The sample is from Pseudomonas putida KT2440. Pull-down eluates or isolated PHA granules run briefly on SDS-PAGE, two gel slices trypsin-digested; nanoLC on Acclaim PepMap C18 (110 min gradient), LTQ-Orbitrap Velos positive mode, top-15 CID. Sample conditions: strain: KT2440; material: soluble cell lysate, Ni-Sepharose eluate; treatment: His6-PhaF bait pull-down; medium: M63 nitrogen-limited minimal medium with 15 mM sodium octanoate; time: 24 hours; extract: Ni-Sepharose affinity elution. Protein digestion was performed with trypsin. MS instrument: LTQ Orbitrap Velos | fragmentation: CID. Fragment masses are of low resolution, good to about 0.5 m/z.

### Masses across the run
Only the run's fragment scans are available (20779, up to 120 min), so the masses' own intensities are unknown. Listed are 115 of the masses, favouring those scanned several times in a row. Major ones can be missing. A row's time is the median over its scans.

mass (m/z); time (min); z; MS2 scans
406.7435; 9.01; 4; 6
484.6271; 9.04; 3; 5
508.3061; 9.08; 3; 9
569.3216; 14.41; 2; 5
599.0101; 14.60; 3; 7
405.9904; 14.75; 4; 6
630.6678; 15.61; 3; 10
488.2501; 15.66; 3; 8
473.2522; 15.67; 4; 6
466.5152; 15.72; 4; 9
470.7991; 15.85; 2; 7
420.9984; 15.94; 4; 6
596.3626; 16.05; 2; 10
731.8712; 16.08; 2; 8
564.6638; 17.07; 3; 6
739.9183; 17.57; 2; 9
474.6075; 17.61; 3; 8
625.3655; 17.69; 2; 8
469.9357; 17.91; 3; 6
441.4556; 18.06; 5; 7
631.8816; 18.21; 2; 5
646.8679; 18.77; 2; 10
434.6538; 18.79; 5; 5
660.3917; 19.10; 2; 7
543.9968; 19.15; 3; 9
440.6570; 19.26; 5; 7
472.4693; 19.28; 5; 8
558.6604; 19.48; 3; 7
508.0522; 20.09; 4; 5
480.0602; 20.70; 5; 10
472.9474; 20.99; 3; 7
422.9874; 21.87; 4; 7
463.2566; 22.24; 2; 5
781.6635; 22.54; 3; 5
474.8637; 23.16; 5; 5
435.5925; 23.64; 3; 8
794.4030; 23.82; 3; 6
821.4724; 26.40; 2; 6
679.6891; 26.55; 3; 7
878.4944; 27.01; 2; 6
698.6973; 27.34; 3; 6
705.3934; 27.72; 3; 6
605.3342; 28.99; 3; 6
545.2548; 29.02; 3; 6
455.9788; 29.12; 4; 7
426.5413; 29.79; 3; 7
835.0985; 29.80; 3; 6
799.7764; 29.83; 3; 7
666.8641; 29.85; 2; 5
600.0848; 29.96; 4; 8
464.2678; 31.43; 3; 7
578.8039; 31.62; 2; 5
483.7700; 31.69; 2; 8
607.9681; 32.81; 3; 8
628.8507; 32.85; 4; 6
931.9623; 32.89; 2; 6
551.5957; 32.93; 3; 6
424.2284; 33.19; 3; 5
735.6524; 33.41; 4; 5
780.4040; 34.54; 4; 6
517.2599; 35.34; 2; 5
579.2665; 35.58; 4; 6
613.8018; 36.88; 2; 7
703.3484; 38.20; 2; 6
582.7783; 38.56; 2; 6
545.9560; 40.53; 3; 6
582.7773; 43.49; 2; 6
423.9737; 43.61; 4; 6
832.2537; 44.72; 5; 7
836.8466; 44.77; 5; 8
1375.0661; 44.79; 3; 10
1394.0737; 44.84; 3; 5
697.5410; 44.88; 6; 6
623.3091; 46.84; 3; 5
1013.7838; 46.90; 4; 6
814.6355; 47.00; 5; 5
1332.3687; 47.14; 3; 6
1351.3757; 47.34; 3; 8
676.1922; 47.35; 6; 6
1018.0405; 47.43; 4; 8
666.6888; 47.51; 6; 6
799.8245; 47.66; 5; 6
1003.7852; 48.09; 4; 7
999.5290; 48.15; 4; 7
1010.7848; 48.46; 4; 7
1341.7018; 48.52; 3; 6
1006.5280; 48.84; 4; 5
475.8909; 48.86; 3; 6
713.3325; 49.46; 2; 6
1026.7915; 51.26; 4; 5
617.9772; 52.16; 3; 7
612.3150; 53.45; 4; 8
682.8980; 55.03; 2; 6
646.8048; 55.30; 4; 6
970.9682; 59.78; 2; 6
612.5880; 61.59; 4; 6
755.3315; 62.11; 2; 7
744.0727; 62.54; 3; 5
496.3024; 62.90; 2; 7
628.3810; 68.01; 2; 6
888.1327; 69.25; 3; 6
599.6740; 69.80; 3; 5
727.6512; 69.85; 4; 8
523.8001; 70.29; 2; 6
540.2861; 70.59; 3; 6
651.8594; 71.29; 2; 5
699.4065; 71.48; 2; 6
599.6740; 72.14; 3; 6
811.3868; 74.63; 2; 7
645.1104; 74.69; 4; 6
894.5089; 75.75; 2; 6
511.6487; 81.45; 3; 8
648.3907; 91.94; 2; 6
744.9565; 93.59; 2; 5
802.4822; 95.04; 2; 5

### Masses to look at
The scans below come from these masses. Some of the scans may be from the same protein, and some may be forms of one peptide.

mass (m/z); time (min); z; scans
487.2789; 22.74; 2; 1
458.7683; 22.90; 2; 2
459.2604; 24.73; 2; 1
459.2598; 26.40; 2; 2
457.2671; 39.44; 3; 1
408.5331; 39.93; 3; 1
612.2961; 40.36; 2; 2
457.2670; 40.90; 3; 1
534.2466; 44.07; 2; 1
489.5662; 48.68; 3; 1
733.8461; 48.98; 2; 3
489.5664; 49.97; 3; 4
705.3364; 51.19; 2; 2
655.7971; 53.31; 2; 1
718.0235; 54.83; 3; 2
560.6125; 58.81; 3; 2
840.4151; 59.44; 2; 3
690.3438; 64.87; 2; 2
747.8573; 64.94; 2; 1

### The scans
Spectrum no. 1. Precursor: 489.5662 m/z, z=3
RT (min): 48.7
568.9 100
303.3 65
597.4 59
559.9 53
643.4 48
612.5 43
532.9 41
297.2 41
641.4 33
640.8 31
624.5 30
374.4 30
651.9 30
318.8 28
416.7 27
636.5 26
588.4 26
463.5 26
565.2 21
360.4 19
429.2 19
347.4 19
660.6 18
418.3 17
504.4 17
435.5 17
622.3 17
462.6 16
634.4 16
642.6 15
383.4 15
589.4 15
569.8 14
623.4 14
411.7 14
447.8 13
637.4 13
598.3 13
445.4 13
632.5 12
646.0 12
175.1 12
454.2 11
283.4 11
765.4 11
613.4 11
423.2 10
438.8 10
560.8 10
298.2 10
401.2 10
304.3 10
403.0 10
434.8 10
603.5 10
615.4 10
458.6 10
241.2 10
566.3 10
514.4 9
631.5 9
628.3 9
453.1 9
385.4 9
Candidate peptides:
1) WSELEE(cam)AFDKR | 35%
2) WSELE(cam)EAFDKR | 25%
3) (cam)-WSELEEAFDKR | 5%
4) WSE(cam)LEEAFDKR | 5%
From: Polyhydroxyalkanoate granule-associated protein GA2 (PP_5007, Q88D21), if the peptide is right
Ion assignments for the first candidate:
175.1	y1
303.3	y2
418.3	y3
565.2	y4
636.5	y5
318.8	y5++
532.9	y8++
597.4	y9++
640.8	y10++
566.3	y4 isotope
637.4	y5 isotope

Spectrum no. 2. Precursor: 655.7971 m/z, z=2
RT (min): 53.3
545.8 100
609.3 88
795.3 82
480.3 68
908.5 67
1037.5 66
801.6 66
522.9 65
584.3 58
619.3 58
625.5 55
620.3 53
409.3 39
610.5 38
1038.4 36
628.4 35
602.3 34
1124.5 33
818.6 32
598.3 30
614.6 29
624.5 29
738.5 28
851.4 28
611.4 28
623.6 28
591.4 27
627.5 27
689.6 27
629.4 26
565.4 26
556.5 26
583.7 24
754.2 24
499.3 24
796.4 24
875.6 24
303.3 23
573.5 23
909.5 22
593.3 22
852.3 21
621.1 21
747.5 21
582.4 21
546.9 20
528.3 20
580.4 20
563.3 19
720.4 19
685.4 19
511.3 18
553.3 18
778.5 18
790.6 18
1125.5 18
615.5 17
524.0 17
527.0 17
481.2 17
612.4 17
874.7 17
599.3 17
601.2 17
Candidate peptides:
1) WSELE(cam)EAFDK | 55%
2) WSE(cam)LEEAFDK | 15%
From: Polyhydroxyalkanoate granule-associated protein GA2 (PP_5007, Q88D21), if the peptide is right
Ion assignments for the first candidate:
409.3	y3
480.3	y4
609.3	y5
795.3	y6
908.5	y7
1037.5	y8
1124.5	y9
481.2	y4 isotope
610.5	y5 isotope
796.4	y6 isotope
909.5	y7 isotope
1038.4	y8 isotope
1125.5	y9 isotope

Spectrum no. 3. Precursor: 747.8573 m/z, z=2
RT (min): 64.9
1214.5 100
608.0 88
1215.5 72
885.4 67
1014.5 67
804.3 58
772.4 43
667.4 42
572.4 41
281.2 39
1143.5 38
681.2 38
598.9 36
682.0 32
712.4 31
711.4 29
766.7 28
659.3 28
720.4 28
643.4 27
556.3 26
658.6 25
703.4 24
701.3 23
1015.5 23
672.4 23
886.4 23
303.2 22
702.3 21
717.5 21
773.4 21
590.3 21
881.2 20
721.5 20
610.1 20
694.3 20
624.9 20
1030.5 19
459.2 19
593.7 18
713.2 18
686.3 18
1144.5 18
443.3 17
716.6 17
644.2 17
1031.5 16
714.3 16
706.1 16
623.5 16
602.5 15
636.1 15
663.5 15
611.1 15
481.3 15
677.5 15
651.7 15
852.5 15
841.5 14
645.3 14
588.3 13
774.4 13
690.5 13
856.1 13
Candidate peptides:
1) ALGKWSELEEAFD | 99%
From: Polyhydroxyalkanoate granule-associated protein GA2 (PP_5007, Q88D21)
Ion assignments:
281.2	y2
481.3	y4
610.1	y5
712.4	y12++
556.3	b5
643.4	b6
772.4	b7
885.4	b8
1014.5	b9
1143.5	b10
572.4	b10++
1214.5	b11
608.0	b11++
773.4	b7 isotope
886.4	b8 isotope
1015.5	b9 isotope
1144.5	b10 isotope
1215.5	b11 isotope

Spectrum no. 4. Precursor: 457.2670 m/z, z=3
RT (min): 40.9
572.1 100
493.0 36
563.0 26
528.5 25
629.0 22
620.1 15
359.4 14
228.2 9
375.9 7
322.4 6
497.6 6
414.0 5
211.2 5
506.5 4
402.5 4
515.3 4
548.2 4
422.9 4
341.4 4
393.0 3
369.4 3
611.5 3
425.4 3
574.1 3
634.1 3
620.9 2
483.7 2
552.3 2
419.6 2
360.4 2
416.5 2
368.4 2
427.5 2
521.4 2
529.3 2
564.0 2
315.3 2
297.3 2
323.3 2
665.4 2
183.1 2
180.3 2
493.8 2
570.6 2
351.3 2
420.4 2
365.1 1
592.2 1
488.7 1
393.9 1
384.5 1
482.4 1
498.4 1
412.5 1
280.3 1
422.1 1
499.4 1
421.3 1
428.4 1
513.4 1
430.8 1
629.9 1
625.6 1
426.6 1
Candidate peptides:
1) LNSAISRLGVPSR | 99%
From: Polyhydroxyalkanoate granule-associated protein GA2 (PP_5007, Q88D21)
Ion assignments:
359.4	y3
515.3	y5
393.0	y7++
493.0	y9++
528.5	y10++
572.1	y11++
629.0	y12++
228.2	b2
506.5	b10++
563.0	y11-H2O++
620.1	y12-H2O++
211.2	b2-NH3
360.4	y3 isotope

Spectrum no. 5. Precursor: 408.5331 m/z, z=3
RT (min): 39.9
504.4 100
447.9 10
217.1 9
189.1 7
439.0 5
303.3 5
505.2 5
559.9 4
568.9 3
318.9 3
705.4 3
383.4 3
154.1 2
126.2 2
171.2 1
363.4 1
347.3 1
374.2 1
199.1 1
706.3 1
Candidate peptides:
1) SELEEAFDKR | 99%
From: Polyhydroxyalkanoate granule-associated protein GA2 (PP_5007, Q88D21)
Ion assignments:
303.3	y2
318.9	y5++
383.4	y6++
447.9	y7++
504.4	y8++
568.9	y9++
217.1	b2
559.9	y9-H2O++
189.1	a2

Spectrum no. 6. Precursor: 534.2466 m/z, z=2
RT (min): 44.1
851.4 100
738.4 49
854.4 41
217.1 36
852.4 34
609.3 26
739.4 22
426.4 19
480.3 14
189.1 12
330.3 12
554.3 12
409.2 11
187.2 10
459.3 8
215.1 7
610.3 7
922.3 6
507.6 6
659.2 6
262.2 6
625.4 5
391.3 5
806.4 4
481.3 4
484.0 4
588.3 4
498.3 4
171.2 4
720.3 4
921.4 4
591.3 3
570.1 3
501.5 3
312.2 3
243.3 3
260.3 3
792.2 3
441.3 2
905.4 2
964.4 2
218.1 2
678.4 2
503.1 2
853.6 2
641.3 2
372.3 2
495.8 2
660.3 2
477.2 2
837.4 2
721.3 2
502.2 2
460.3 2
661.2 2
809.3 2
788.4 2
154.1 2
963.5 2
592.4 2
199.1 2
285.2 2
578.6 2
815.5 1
Candidate peptides:
1) SELEEAFDK | 99%
From: Polyhydroxyalkanoate granule-associated protein GA2 (PP_5007, Q88D21)
Ion assignments:
262.2	y2
409.2	y3
480.3	y4
609.3	y5
738.4	y6
851.4	y7
426.4	y7++
217.1	b2
330.3	b3
459.3	b4
588.3	b5
659.2	b6
806.4	b7
921.4	b8
591.3	y5-H2O
720.3	y6-H2O
312.2	b3-H2O
441.3	b4-H2O
641.3	b6-H2O
189.1	a2
460.3	b4 isotope
481.3	y4 isotope
592.4	y5-H2O isotope
610.3	y5 isotope
660.3	b6 isotope
739.4	y6 isotope
852.4	y7 isotope

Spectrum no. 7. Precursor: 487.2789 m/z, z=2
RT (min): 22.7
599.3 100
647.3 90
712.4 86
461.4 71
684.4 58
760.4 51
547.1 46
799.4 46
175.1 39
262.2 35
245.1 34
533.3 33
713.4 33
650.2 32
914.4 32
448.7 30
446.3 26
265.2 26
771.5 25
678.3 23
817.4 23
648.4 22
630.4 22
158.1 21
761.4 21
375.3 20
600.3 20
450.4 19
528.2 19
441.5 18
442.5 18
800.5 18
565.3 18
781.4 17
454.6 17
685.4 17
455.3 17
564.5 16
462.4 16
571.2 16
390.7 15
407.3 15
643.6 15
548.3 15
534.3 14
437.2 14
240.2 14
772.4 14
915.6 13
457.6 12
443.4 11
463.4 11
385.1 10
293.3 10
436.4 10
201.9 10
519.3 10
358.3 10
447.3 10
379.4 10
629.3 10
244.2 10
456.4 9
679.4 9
Candidate peptides:
1) (cam)-RLNSAISR | 75%
From: Polyhydroxyalkanoate granule-associated protein GA2 (PP_5007, Q88D21), if the peptide is right
Ion assignments:
175.1	y1
262.2	y2
375.3	y3
446.3	y4
533.3	y5
647.3	y6
760.4	y7
528.2	b4
599.3	b5
712.4	b6
799.4	b7
158.1	y1-NH3
245.1	y2-NH3
629.3	y6-H2O
630.4	y6-NH3
781.4	b7-H2O
771.5	a7
447.3	y4 isotope
534.3	y5 isotope
600.3	b5 isotope
648.4	y6 isotope
713.4	b6 isotope
761.4	y7 isotope
800.5	b7 isotope

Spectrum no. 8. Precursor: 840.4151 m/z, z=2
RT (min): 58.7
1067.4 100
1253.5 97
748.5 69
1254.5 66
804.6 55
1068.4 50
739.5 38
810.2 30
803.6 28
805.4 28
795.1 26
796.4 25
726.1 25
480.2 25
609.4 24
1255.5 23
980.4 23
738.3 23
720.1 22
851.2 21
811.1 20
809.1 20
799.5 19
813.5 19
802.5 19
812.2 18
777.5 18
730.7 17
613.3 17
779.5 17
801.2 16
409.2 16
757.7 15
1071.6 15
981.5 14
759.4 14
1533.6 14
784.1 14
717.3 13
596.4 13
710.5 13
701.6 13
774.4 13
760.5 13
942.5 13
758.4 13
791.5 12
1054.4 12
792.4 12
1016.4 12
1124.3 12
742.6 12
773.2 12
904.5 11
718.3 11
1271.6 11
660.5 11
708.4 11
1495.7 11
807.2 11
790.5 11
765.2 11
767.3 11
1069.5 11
Relative to scan 6, the neutral mass is about 612.34 Da heavier. The peaks in common include that scan's y4, y5, y6 and y7. Moved by the same mass: that scan's b3 to 942.5 (b8 here), b4 to 1071.6 (b9 here), b6 to 1271.6 (b11 here), b8 to 1533.6 (b13 here).
Candidate peptides:
1) ALGK(cam)WSELEEAFDK | 75%
From: Polyhydroxyalkanoate granule-associated protein GA2 (PP_5007, Q88D21), if the peptide is right
Ion assignments:
480.2	y4
609.4	y5
738.3	y6
851.2	y7
980.4	y8
1067.4	y9
1253.5	y10
1495.7	y12
748.5	y12++
804.6	y13++
613.3	b5
942.5	b8
1071.6	b9
1271.6	b11
1533.6	b13
739.5	y12-H2O++
596.4	b5-NH3
1054.4	b9-NH3
409.2	y3 or b4-H2O
981.5	y8 isotope
1068.4	y9 isotope
1254.5	y10 isotope

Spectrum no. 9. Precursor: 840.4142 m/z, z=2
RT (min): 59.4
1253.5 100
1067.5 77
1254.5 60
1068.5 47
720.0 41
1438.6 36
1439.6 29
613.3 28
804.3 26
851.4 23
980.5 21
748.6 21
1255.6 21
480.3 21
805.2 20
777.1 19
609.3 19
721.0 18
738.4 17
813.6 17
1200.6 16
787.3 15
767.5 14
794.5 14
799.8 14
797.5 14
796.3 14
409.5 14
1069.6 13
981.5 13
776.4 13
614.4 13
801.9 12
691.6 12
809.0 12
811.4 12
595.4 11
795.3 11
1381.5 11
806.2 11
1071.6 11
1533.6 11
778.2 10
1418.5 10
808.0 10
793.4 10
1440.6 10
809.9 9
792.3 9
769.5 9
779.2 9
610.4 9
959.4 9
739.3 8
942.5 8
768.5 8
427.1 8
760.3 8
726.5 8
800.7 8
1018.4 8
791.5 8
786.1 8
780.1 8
Against scan 6, this peptide measures about 612.34 Da heavier. Shared peaks include scan 6's y4, y5, y6 and y7. Moved by the same mass: that scan's b3 to 942.5 (b8 here), b4 to 1071.6 (b9 here), b5 to 1200.6 (b10 here), b8 to 1533.6 (b13 here).
Candidate peptides:
1) (cam)-ALGKWSELEEAFDK | 70%
From: Polyhydroxyalkanoate granule-associated protein GA2 (PP_5007, Q88D21), if the peptide is right
Ion assignments:
480.3	y4
609.3	y5
738.4	y6
851.4	y7
980.5	y8
1067.5	y9
1253.5	y10
691.6	y11++
1438.6	y12
720.0	y12++
776.4	y13++
427.1	b4
613.3	b5
942.5	b8
1071.6	b9
1200.6	b10
1533.6	b13
595.4	b5-H2O
811.4	b7-H2O
767.5	b13++ or y13-H2O++
610.4	y5 isotope
614.4	b5 isotope
739.3	y6 isotope
981.5	y8 isotope
1068.5	y9 isotope
1254.5	y10 isotope
1439.6	y12 isotope

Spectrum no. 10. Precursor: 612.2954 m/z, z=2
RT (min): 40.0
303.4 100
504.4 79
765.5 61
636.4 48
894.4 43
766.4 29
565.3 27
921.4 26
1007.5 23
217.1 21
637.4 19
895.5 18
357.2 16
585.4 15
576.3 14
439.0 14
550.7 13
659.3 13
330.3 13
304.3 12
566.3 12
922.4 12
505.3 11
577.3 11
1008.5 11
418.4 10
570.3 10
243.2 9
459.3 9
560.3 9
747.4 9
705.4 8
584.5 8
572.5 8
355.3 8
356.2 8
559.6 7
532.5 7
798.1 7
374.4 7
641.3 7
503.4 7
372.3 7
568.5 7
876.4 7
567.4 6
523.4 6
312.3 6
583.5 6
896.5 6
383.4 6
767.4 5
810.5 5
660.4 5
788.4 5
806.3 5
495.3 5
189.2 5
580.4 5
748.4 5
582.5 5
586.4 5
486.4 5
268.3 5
The same neutral mass as scan 5, in a different charge state and at about the same time. The peaks in common include scan 5's b2, y2, y6++ and y8++.
Candidate peptides:
1) SELEEAFDKR | 99%
From: Polyhydroxyalkanoate granule-associated protein GA2 (PP_5007, Q88D21)
Ion assignments:
303.4	y2
418.4	y3
565.3	y4
636.4	y5
765.5	y6
383.4	y6++
894.4	y7
1007.5	y8
504.4	y8++
217.1	b2
330.3	b3
459.3	b4
659.3	b6
806.3	b7
921.4	b8
747.4	y6-H2O
876.4	y7-H2O
312.3	b3-H2O
570.3	b5-H2O
641.3	b6-H2O
788.4	b7-H2O
189.2	a2
566.3	y4 isotope
637.4	y5 isotope
660.4	b6 isotope
766.4	y6 isotope
895.5	y7 isotope
922.4	b8 isotope
1008.5	y8 isotope

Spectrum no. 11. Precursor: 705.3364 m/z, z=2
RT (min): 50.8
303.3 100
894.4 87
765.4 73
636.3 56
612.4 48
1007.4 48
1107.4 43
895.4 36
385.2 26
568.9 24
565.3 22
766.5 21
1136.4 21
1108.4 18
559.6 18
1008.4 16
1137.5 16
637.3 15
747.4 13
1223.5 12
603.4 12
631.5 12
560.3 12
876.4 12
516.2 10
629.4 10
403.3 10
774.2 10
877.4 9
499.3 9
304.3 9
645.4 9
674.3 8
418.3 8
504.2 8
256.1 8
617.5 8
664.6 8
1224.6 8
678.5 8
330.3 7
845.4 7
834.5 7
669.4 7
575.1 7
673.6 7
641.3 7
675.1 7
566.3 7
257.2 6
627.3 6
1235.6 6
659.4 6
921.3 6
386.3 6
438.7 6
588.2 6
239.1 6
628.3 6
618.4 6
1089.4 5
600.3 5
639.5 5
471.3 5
Compared with scan 5, the neutral mass is about 186.08 Da heavier. Shared peaks include that scan's y2, y8++ and y9++.
Candidate peptides:
1) WSELEEAFDKR | 99%
From: Polyhydroxyalkanoate granule-associated protein GA2 (PP_5007, Q88D21)
Ion assignments:
303.3	y2
418.3	y3
565.3	y4
636.3	y5
765.4	y6
894.4	y7
1007.4	y8
504.2	y8++
1136.4	y9
568.9	y9++
1223.5	y10
612.4	y10++
516.2	b4
774.2	b6
845.4	b7
1107.4	b9
1235.6	b10
747.4	y6-H2O
876.4	y7-H2O
438.7	y7-H2O++
603.4	y10-H2O++
256.1	b2-H2O
385.2	b3-H2O
627.3	b5-H2O
1089.4	b9-H2O
386.3	b3-H2O isotope
566.3	y4 isotope
637.3	y5 isotope
766.5	y6 isotope
895.4	y7 isotope
1008.4	y8 isotope
1108.4	b9 isotope
1137.5	y9 isotope
1224.6	y10 isotope

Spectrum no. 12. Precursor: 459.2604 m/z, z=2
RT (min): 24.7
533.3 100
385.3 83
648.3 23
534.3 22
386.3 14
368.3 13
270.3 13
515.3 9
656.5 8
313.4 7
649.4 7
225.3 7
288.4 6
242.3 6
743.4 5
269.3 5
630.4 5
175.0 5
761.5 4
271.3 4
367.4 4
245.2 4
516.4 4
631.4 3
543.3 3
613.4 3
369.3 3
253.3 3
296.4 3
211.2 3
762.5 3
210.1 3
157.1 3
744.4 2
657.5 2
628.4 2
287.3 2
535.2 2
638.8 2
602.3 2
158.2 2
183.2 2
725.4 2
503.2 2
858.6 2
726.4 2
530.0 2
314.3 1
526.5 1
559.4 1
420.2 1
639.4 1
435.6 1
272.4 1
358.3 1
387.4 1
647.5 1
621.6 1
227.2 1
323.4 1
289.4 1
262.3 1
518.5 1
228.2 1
Candidate peptides:
1) RLN(deam)SAISR | 99%
From: Polyhydroxyalkanoate granule-associated protein GA2 (PP_5007, Q88D21)
Ion assignments:
175.0	y1
533.3	y5
648.3	y6
761.5	y7
270.3	b2
385.3	b3
543.3	b5
656.5	b6
157.1	y1-H2O
245.2	y2-NH3
630.4	y6-H2O
253.3	b2-NH3
367.4	b3-H2O
368.3	b3-NH3
242.3	a2
515.3	y5-H2O or a5
369.3	b3-NH3 isotope
386.3	b3 isotope
534.3	y5 isotope
649.4	y6 isotope
657.5	b6 isotope

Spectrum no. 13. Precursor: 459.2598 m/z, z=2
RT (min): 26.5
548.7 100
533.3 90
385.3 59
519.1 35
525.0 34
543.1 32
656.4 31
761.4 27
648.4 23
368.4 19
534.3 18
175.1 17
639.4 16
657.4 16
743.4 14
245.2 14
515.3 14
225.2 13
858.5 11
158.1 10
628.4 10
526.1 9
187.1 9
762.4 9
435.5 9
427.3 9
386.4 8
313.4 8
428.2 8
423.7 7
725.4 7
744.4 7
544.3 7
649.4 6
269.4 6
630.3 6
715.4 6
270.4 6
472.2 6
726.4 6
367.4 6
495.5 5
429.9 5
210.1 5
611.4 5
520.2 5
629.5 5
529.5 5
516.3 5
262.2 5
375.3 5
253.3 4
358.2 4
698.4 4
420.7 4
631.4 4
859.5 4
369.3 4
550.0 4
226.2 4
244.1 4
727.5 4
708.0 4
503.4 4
The same precursor as scan 12, but 2 min later. Shared peaks include that scan's b3, b6, y1, y5, y6 and y7.
Candidate peptides:
1) RLN(deam)SAISR | 99%
From: Polyhydroxyalkanoate granule-associated protein GA2 (PP_5007, Q88D21)
Ion assignments:
175.1	y1
262.2	y2
375.3	y3
533.3	y5
648.4	y6
761.4	y7
385.3	b3
472.2	b4
656.4	b6
743.4	b7
158.1	y1-NH3
244.1	y2-H2O
245.2	y2-NH3
358.2	y3-NH3
630.3	y6-H2O
253.3	b2-NH3
639.4	b6-NH3
725.4	b7-H2O
628.4	a6
715.4	a7
515.3	y5-H2O or a5
386.4	b3 isotope
534.3	y5 isotope
649.4	y6 isotope
657.4	b6 isotope
762.4	y7 isotope

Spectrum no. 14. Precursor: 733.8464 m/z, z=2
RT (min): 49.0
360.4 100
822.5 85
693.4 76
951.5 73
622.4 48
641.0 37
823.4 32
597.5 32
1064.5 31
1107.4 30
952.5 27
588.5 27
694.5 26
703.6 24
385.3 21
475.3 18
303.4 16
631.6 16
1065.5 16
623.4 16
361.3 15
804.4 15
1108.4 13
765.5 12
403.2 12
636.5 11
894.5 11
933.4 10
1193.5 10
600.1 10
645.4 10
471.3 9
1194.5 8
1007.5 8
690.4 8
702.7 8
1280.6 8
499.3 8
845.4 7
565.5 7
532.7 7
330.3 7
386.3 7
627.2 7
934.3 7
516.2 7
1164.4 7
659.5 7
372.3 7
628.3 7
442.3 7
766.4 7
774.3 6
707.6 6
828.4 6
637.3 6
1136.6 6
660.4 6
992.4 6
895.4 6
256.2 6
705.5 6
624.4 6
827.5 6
Relative to scan 11, this peptide measures about 57.02 Da heavier. Recurring here: that scan's b4, b6, b7 and b9. Shifted by that mass: that scan's y2 to 360.4, y3 to 475.3, y4 to 622.4, y5 to 693.4, y6 to 822.5.
Candidate peptides:
1) WSELEEAFDK(cam)R | 60%
2) WSELEEAFD(cam)KR | 10%
From: Polyhydroxyalkanoate granule-associated protein GA2 (PP_5007, Q88D21), if the peptide is right
Ion assignments for the first candidate:
360.4	y2
475.3	y3
622.4	y4
693.4	y5
822.5	y6
951.5	y7
1064.5	y8
1193.5	y9
597.5	y9++
1280.6	y10
641.0	y10++
403.2	b3
516.2	b4
645.4	b5
774.3	b6
845.4	b7
992.4	b8
1107.4	b9
804.4	y6-H2O
588.5	y9-H2O++
256.2	b2-H2O
385.3	b3-H2O
499.3	b4-NH3
627.2	b5-H2O
827.5	b7-H2O
361.3	y2 isotope
386.3	b3-H2O isotope
623.4	y4 isotope
694.5	y5 isotope
823.4	y6 isotope
952.5	y7 isotope
1065.5	y8 isotope
1108.4	b9 isotope
1194.5	y9 isotope

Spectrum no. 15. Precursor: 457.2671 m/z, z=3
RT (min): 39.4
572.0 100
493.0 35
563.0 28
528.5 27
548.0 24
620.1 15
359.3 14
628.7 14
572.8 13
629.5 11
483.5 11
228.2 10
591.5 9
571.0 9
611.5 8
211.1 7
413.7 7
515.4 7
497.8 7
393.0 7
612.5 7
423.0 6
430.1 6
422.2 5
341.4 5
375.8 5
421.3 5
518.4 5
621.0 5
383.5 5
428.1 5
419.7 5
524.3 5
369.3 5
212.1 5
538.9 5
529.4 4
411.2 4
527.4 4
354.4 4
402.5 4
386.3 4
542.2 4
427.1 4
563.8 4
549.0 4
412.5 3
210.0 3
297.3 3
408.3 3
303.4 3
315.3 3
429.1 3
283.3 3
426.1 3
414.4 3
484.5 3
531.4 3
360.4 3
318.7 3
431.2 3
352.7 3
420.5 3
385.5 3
Same precursor as scan 4. Recurring here: scan 4's b2, y3, y5, y9++, y10++ and y11++.
Candidate peptides:
1) LNSAISRLGVPSR | 99%
From: Polyhydroxyalkanoate granule-associated protein GA2 (PP_5007, Q88D21)
Ion assignments:
359.3	y3
515.4	y5
493.0	y9++
528.5	y10++
572.0	y11++
228.2	b2
315.3	b3
386.3	b4
563.0	y11-H2O++
620.1	y12-H2O++
628.7	y12++ or y6
360.4	y3 isotope

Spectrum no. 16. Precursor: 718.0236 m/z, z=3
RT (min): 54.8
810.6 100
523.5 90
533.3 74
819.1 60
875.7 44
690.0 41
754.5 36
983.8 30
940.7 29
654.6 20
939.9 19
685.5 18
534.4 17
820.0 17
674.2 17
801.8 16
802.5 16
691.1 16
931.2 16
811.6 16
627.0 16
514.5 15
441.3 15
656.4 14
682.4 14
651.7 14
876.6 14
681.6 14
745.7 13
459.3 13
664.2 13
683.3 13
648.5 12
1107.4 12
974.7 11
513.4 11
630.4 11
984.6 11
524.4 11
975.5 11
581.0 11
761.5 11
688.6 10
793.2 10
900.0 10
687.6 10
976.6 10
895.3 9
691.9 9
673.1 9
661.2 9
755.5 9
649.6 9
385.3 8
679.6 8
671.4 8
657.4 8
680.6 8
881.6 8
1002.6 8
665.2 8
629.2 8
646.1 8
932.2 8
Against scan 12, the neutral mass is about 1234.54 Da heavier. Recurring here: scan 12's y5, y6 and y7.
Candidate peptides:
1) WSELEEAFDKRLN(deam)SAISR | 98%
From: Polyhydroxyalkanoate granule-associated protein GA2 (PP_5007, Q88D21)
Ion assignments:
533.3	y5
648.5	y6
761.5	y7
523.5	y9++
581.0	y10++
654.6	y11++
690.0	y12++
754.5	y13++
819.1	y14++
875.7	y15++
983.8	y17++
1107.4	b9
810.6	b13++
534.4	y5 isotope

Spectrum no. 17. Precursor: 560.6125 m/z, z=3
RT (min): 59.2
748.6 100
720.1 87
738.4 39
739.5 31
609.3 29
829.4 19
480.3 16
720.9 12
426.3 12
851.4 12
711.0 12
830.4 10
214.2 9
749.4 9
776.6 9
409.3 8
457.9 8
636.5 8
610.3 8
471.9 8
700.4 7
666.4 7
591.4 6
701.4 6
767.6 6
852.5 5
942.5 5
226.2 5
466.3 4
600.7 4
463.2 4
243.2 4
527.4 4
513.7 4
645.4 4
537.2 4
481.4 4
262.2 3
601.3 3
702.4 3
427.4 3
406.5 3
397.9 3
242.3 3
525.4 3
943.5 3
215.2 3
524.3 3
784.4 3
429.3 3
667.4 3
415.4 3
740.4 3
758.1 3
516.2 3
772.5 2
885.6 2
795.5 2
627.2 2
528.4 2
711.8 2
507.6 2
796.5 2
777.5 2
Candidate peptides:
1) (cam)-ALGKWSELEEAFDK | 45%
2) ALGK(cam)WSELEEAFDK | 30%
From: Polyhydroxyalkanoate granule-associated protein GA2 (PP_5007, Q88D21), if the peptide is right
Ion assignments for the first candidate:
262.2	y2
480.3	y4
609.3	y5
738.4	y6
851.4	y7
426.3	y7++
720.1	y12++
776.6	y13++
242.3	b2
700.4	b6
829.4	b7
415.4	b7++
942.5	b8
711.0	y12-H2O++
214.2	a2 or b4++
409.3	y3 or b4-H2O
481.4	y4 isotope
610.3	y5 isotope
830.4	b7 isotope
852.5	y7 isotope
943.5	b8 isotope

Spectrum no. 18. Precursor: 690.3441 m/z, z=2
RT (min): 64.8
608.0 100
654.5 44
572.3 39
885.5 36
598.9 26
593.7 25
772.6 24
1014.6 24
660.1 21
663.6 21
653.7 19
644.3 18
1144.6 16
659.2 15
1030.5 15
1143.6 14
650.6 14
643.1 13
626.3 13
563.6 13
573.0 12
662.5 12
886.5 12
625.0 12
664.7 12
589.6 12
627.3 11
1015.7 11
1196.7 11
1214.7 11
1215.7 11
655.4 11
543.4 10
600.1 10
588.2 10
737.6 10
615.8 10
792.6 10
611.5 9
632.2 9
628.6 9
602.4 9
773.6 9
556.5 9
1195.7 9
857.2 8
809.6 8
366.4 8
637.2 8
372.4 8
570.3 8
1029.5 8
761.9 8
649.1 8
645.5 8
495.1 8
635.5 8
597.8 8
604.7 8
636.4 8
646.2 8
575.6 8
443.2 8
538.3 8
Compared with scan 3, this peptide measures about 115.03 Da lighter. Shared peaks include scan 3's b5, b7, b8, b9, b10, b10++ and b11. Shifted by that mass: that scan's y4 to 366.4 (y3 here), y5 to 495.1 (y4 here).
Candidate peptides:
1) ALGKWSELEEAF | 99%
From: Polyhydroxyalkanoate granule-associated protein GA2 (PP_5007, Q88D21)
Ion assignments:
366.4	y3
495.1	y4
1195.7	y10
556.5	b5
772.6	b7
885.5	b8
443.2	b8++
1014.6	b9
1143.6	b10
572.3	b10++
1214.7	b11
538.3	b5-H2O
1196.7	b11-H2O
608.0	b11++ or y5
773.6	b7 isotope
886.5	b8 isotope
1015.7	b9 isotope

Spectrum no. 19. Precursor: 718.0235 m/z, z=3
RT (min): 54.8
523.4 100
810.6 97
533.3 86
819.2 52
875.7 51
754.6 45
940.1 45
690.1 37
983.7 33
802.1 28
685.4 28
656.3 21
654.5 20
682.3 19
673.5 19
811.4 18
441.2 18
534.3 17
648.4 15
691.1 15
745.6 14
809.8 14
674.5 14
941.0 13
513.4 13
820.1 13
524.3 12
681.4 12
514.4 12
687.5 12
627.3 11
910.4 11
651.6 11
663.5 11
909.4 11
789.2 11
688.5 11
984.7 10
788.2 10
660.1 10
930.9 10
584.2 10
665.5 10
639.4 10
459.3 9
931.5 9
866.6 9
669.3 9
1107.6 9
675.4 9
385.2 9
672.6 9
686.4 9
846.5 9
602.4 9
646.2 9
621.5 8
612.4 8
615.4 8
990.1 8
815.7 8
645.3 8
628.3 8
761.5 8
Same precursor as scan 16 and at about the same time. Recurring here: that scan's y7, y9++, y11++, y12++, y13++, y14++, y15++ and y17++.
Candidate peptides:
1) WSELEEAFDKRLN(deam)SAISR | 95%
From: Polyhydroxyalkanoate granule-associated protein GA2 (PP_5007, Q88D21)
Ion assignments:
533.3	y5
648.4	y6
761.5	y7
523.4	y9++
654.5	y11++
690.1	y12++
754.6	y13++
819.2	y14++
875.7	y15++
940.1	y16++
983.7	y17++
645.3	b5
1107.6	b9
810.6	b13++
385.2	b3-H2O
627.3	b5-H2O or y16+++
534.3	y5 isotope

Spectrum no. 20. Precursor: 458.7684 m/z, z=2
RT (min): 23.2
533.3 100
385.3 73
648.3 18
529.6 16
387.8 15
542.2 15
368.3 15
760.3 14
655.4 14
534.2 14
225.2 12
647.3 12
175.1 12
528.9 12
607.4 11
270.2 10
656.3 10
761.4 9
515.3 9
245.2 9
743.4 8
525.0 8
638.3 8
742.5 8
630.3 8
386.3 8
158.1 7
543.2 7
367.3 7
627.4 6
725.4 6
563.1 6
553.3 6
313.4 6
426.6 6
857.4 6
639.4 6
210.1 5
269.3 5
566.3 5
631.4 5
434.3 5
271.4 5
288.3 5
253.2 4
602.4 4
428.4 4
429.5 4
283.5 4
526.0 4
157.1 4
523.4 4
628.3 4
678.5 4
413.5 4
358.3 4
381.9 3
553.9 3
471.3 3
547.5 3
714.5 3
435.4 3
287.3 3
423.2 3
Relative to scan 12, the neutral mass is about 0.98 Da lighter. The peaks in common include that scan's b2, y1 and y5.
Candidate peptides:
1) RLNSAISR | 99%
From: Polyhydroxyalkanoate granule-associated protein GA2 (PP_5007, Q88D21)
Ion assignments:
175.1	y1
533.3	y5
647.3	y6
760.3	y7
270.2	b2
471.3	b4
542.2	b5
655.4	b6
742.5	b7
157.1	y1-H2O
158.1	y1-NH3
515.3	y5-H2O
630.3	y6-NH3
743.4	y7-NH3
253.2	b2-NH3
367.3	b3-NH3
638.3	b6-NH3
725.4	b7-NH3
627.4	a6
534.2	y5 isotope
543.2	b5 isotope

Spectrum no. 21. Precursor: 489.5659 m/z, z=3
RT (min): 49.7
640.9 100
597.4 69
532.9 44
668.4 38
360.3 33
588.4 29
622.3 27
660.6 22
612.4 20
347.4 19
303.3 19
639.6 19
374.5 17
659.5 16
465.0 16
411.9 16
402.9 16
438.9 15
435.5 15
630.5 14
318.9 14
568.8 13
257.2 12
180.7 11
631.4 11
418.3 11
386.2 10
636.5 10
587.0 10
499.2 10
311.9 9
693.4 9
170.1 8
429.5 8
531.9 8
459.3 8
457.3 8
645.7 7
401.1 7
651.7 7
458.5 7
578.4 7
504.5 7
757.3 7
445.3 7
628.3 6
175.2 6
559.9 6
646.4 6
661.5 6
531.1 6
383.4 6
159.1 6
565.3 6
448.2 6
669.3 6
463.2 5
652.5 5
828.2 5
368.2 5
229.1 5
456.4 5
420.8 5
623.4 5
Compared with scan 11, the neutral mass is about 57.02 Da heavier. Moved by the same mass, divided by the ion's charge: that scan's y2 to 360.3, y4 to 622.3, y5 to 693.4, y8++ to 532.9, y9++ to 597.4.
Candidate peptides:
1) WSELEEAFDK(cam)R | 50%
2) WSELEEAFD(cam)KR | 15%
From: Polyhydroxyalkanoate granule-associated protein GA2 (PP_5007, Q88D21), if the peptide is right
Ion assignments for the first candidate:
175.2	y1
360.3	y2
180.7	y2++
622.3	y4
693.4	y5
347.4	y5++
411.9	y6++
532.9	y8++
597.4	y9++
640.9	y10++
588.4	y9-H2O++
311.9	y4++ or y7-H2O+++
402.9	y6-H2O++ or b3
623.4	y4 isotope

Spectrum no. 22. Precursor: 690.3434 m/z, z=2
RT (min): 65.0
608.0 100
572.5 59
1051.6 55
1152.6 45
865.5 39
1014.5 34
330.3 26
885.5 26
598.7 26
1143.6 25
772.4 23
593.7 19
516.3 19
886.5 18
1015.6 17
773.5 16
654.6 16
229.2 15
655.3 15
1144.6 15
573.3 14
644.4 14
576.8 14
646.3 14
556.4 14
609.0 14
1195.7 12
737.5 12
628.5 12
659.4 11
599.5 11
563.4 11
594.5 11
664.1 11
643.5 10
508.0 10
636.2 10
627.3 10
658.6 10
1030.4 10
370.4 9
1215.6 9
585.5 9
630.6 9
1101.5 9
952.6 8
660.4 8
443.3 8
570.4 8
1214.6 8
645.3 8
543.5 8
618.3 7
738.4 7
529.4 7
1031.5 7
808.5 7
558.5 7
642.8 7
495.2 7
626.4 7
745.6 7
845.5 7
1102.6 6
Same precursor as scan 18 and at about the same time. The peaks in common include that scan's b8, b8++, b9, b10, b10++, b11, y4 and y10.
Candidate peptides:
1) ALGKWSELEEAF | 99%
From: Polyhydroxyalkanoate granule-associated protein GA2 (PP_5007, Q88D21)
Ion assignments:
495.2	y4
737.5	y6
1195.7	y10
556.4	b5
643.5	b6
772.4	b7
885.5	b8
443.3	b8++
1014.5	b9
508.0	b9++
1143.6	b10
572.5	b10++
1214.6	b11
608.0	b11++
626.4	b6-NH3
738.4	y6 isotope
886.5	b8 isotope
1015.6	b9 isotope
1144.6	b10 isotope

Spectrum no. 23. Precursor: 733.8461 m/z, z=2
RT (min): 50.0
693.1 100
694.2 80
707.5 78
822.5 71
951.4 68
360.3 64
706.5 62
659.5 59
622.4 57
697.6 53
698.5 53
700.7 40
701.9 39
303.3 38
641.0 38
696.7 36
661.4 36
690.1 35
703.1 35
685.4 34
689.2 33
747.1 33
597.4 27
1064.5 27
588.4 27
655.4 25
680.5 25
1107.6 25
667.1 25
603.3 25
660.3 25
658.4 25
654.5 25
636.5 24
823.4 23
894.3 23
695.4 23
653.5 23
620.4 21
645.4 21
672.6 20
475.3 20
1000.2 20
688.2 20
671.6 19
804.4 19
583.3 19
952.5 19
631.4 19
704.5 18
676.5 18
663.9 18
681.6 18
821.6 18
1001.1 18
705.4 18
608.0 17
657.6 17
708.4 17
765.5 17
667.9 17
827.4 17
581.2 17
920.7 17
Compared with scan 11, the neutral mass is about 57.02 Da heavier. The peaks in common include that scan's b9. Shifted by that mass: that scan's y2 to 360.3, y3 to 475.3, y4 to 622.4, y5 to 693.1, y6 to 822.5.
Candidate peptides:
1) WSELEEAFDK(cam)R | 65%
2) WSELEEAFD(cam)KR | 5%
From: Polyhydroxyalkanoate granule-associated protein GA2 (PP_5007, Q88D21), if the peptide is right
Ion assignments for the first candidate:
360.3	y2
475.3	y3
622.4	y4
693.1	y5
822.5	y6
951.4	y7
1064.5	y8
597.4	y9++
641.0	y10++
645.4	b5
1107.6	b9
804.4	y6-H2O
827.4	b7-H2O
823.4	y6 isotope
952.5	y7 isotope

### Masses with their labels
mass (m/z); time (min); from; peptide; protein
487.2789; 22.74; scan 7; (cam)-RLNSAISR (uncertain); Polyhydroxyalkanoate granule-associated protein GA2 (Q88D21), if the peptide is right
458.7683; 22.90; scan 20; RLNSAISR; Polyhydroxyalkanoate granule-associated protein GA2 (Q88D21)
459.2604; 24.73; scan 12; RLN(deam)SAISR; Polyhydroxyalkanoate granule-associated protein GA2 (Q88D21)
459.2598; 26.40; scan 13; RLN(deam)SAISR; Polyhydroxyalkanoate granule-associated protein GA2 (Q88D21)
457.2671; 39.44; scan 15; LNSAISRLGVPSR; Polyhydroxyalkanoate granule-associated protein GA2 (Q88D21)
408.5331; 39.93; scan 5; SELEEAFDKR; Polyhydroxyalkanoate granule-associated protein GA2 (Q88D21)
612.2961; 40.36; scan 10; SELEEAFDKR; Polyhydroxyalkanoate granule-associated protein GA2 (Q88D21)
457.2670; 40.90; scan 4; LNSAISRLGVPSR; Polyhydroxyalkanoate granule-associated protein GA2 (Q88D21)
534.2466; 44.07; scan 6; SELEEAFDK; Polyhydroxyalkanoate granule-associated protein GA2 (Q88D21)
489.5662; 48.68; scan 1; WSELEE(cam)AFDKR (only a guess); Polyhydroxyalkanoate granule-associated protein GA2 (Q88D21), if the peptide is right
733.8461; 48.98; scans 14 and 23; WSELEEAFDK(cam)R (uncertain); Polyhydroxyalkanoate granule-associated protein GA2 (Q88D21), if the peptide is right
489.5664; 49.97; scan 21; WSELEEAFDK(cam)R (uncertain); Polyhydroxyalkanoate granule-associated protein GA2 (Q88D21), if the peptide is right
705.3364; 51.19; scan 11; WSELEEAFDKR; Polyhydroxyalkanoate granule-associated protein GA2 (Q88D21)
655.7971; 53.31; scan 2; WSELE(cam)EAFDK (uncertain); Polyhydroxyalkanoate granule-associated protein GA2 (Q88D21), if the peptide is right
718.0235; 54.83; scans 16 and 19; WSELEEAFDKRLN(deam)SAISR; Polyhydroxyalkanoate granule-associated protein GA2 (Q88D21)
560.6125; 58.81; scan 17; (cam)-ALGKWSELEEAFDK (only a guess); Polyhydroxyalkanoate granule-associated protein GA2 (Q88D21), if the peptide is right
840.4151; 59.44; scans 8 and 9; ALGK(cam)WSELEEAFDK (uncertain); Polyhydroxyalkanoate granule-associated protein GA2 (Q88D21), if the peptide is right
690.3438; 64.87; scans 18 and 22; ALGKWSELEEAF; Polyhydroxyalkanoate granule-associated protein GA2 (Q88D21)
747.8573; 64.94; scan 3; ALGKWSELEEAFD; Polyhydroxyalkanoate granule-associated protein GA2 (Q88D21)

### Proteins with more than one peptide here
- Scans 3, 4, 5, 6, 10, 11, 12, 13, 15, 16, 18, 19, 20 and 22: 8 peptides of Polyhydroxyalkanoate granule-associated protein GA2 (PP_5007, Q88D21). These scans cover residues 84-111 of its 261 residues. Scans 1, 2, 7, 8, 9, 14, 17, 21 and 23 may belong here too.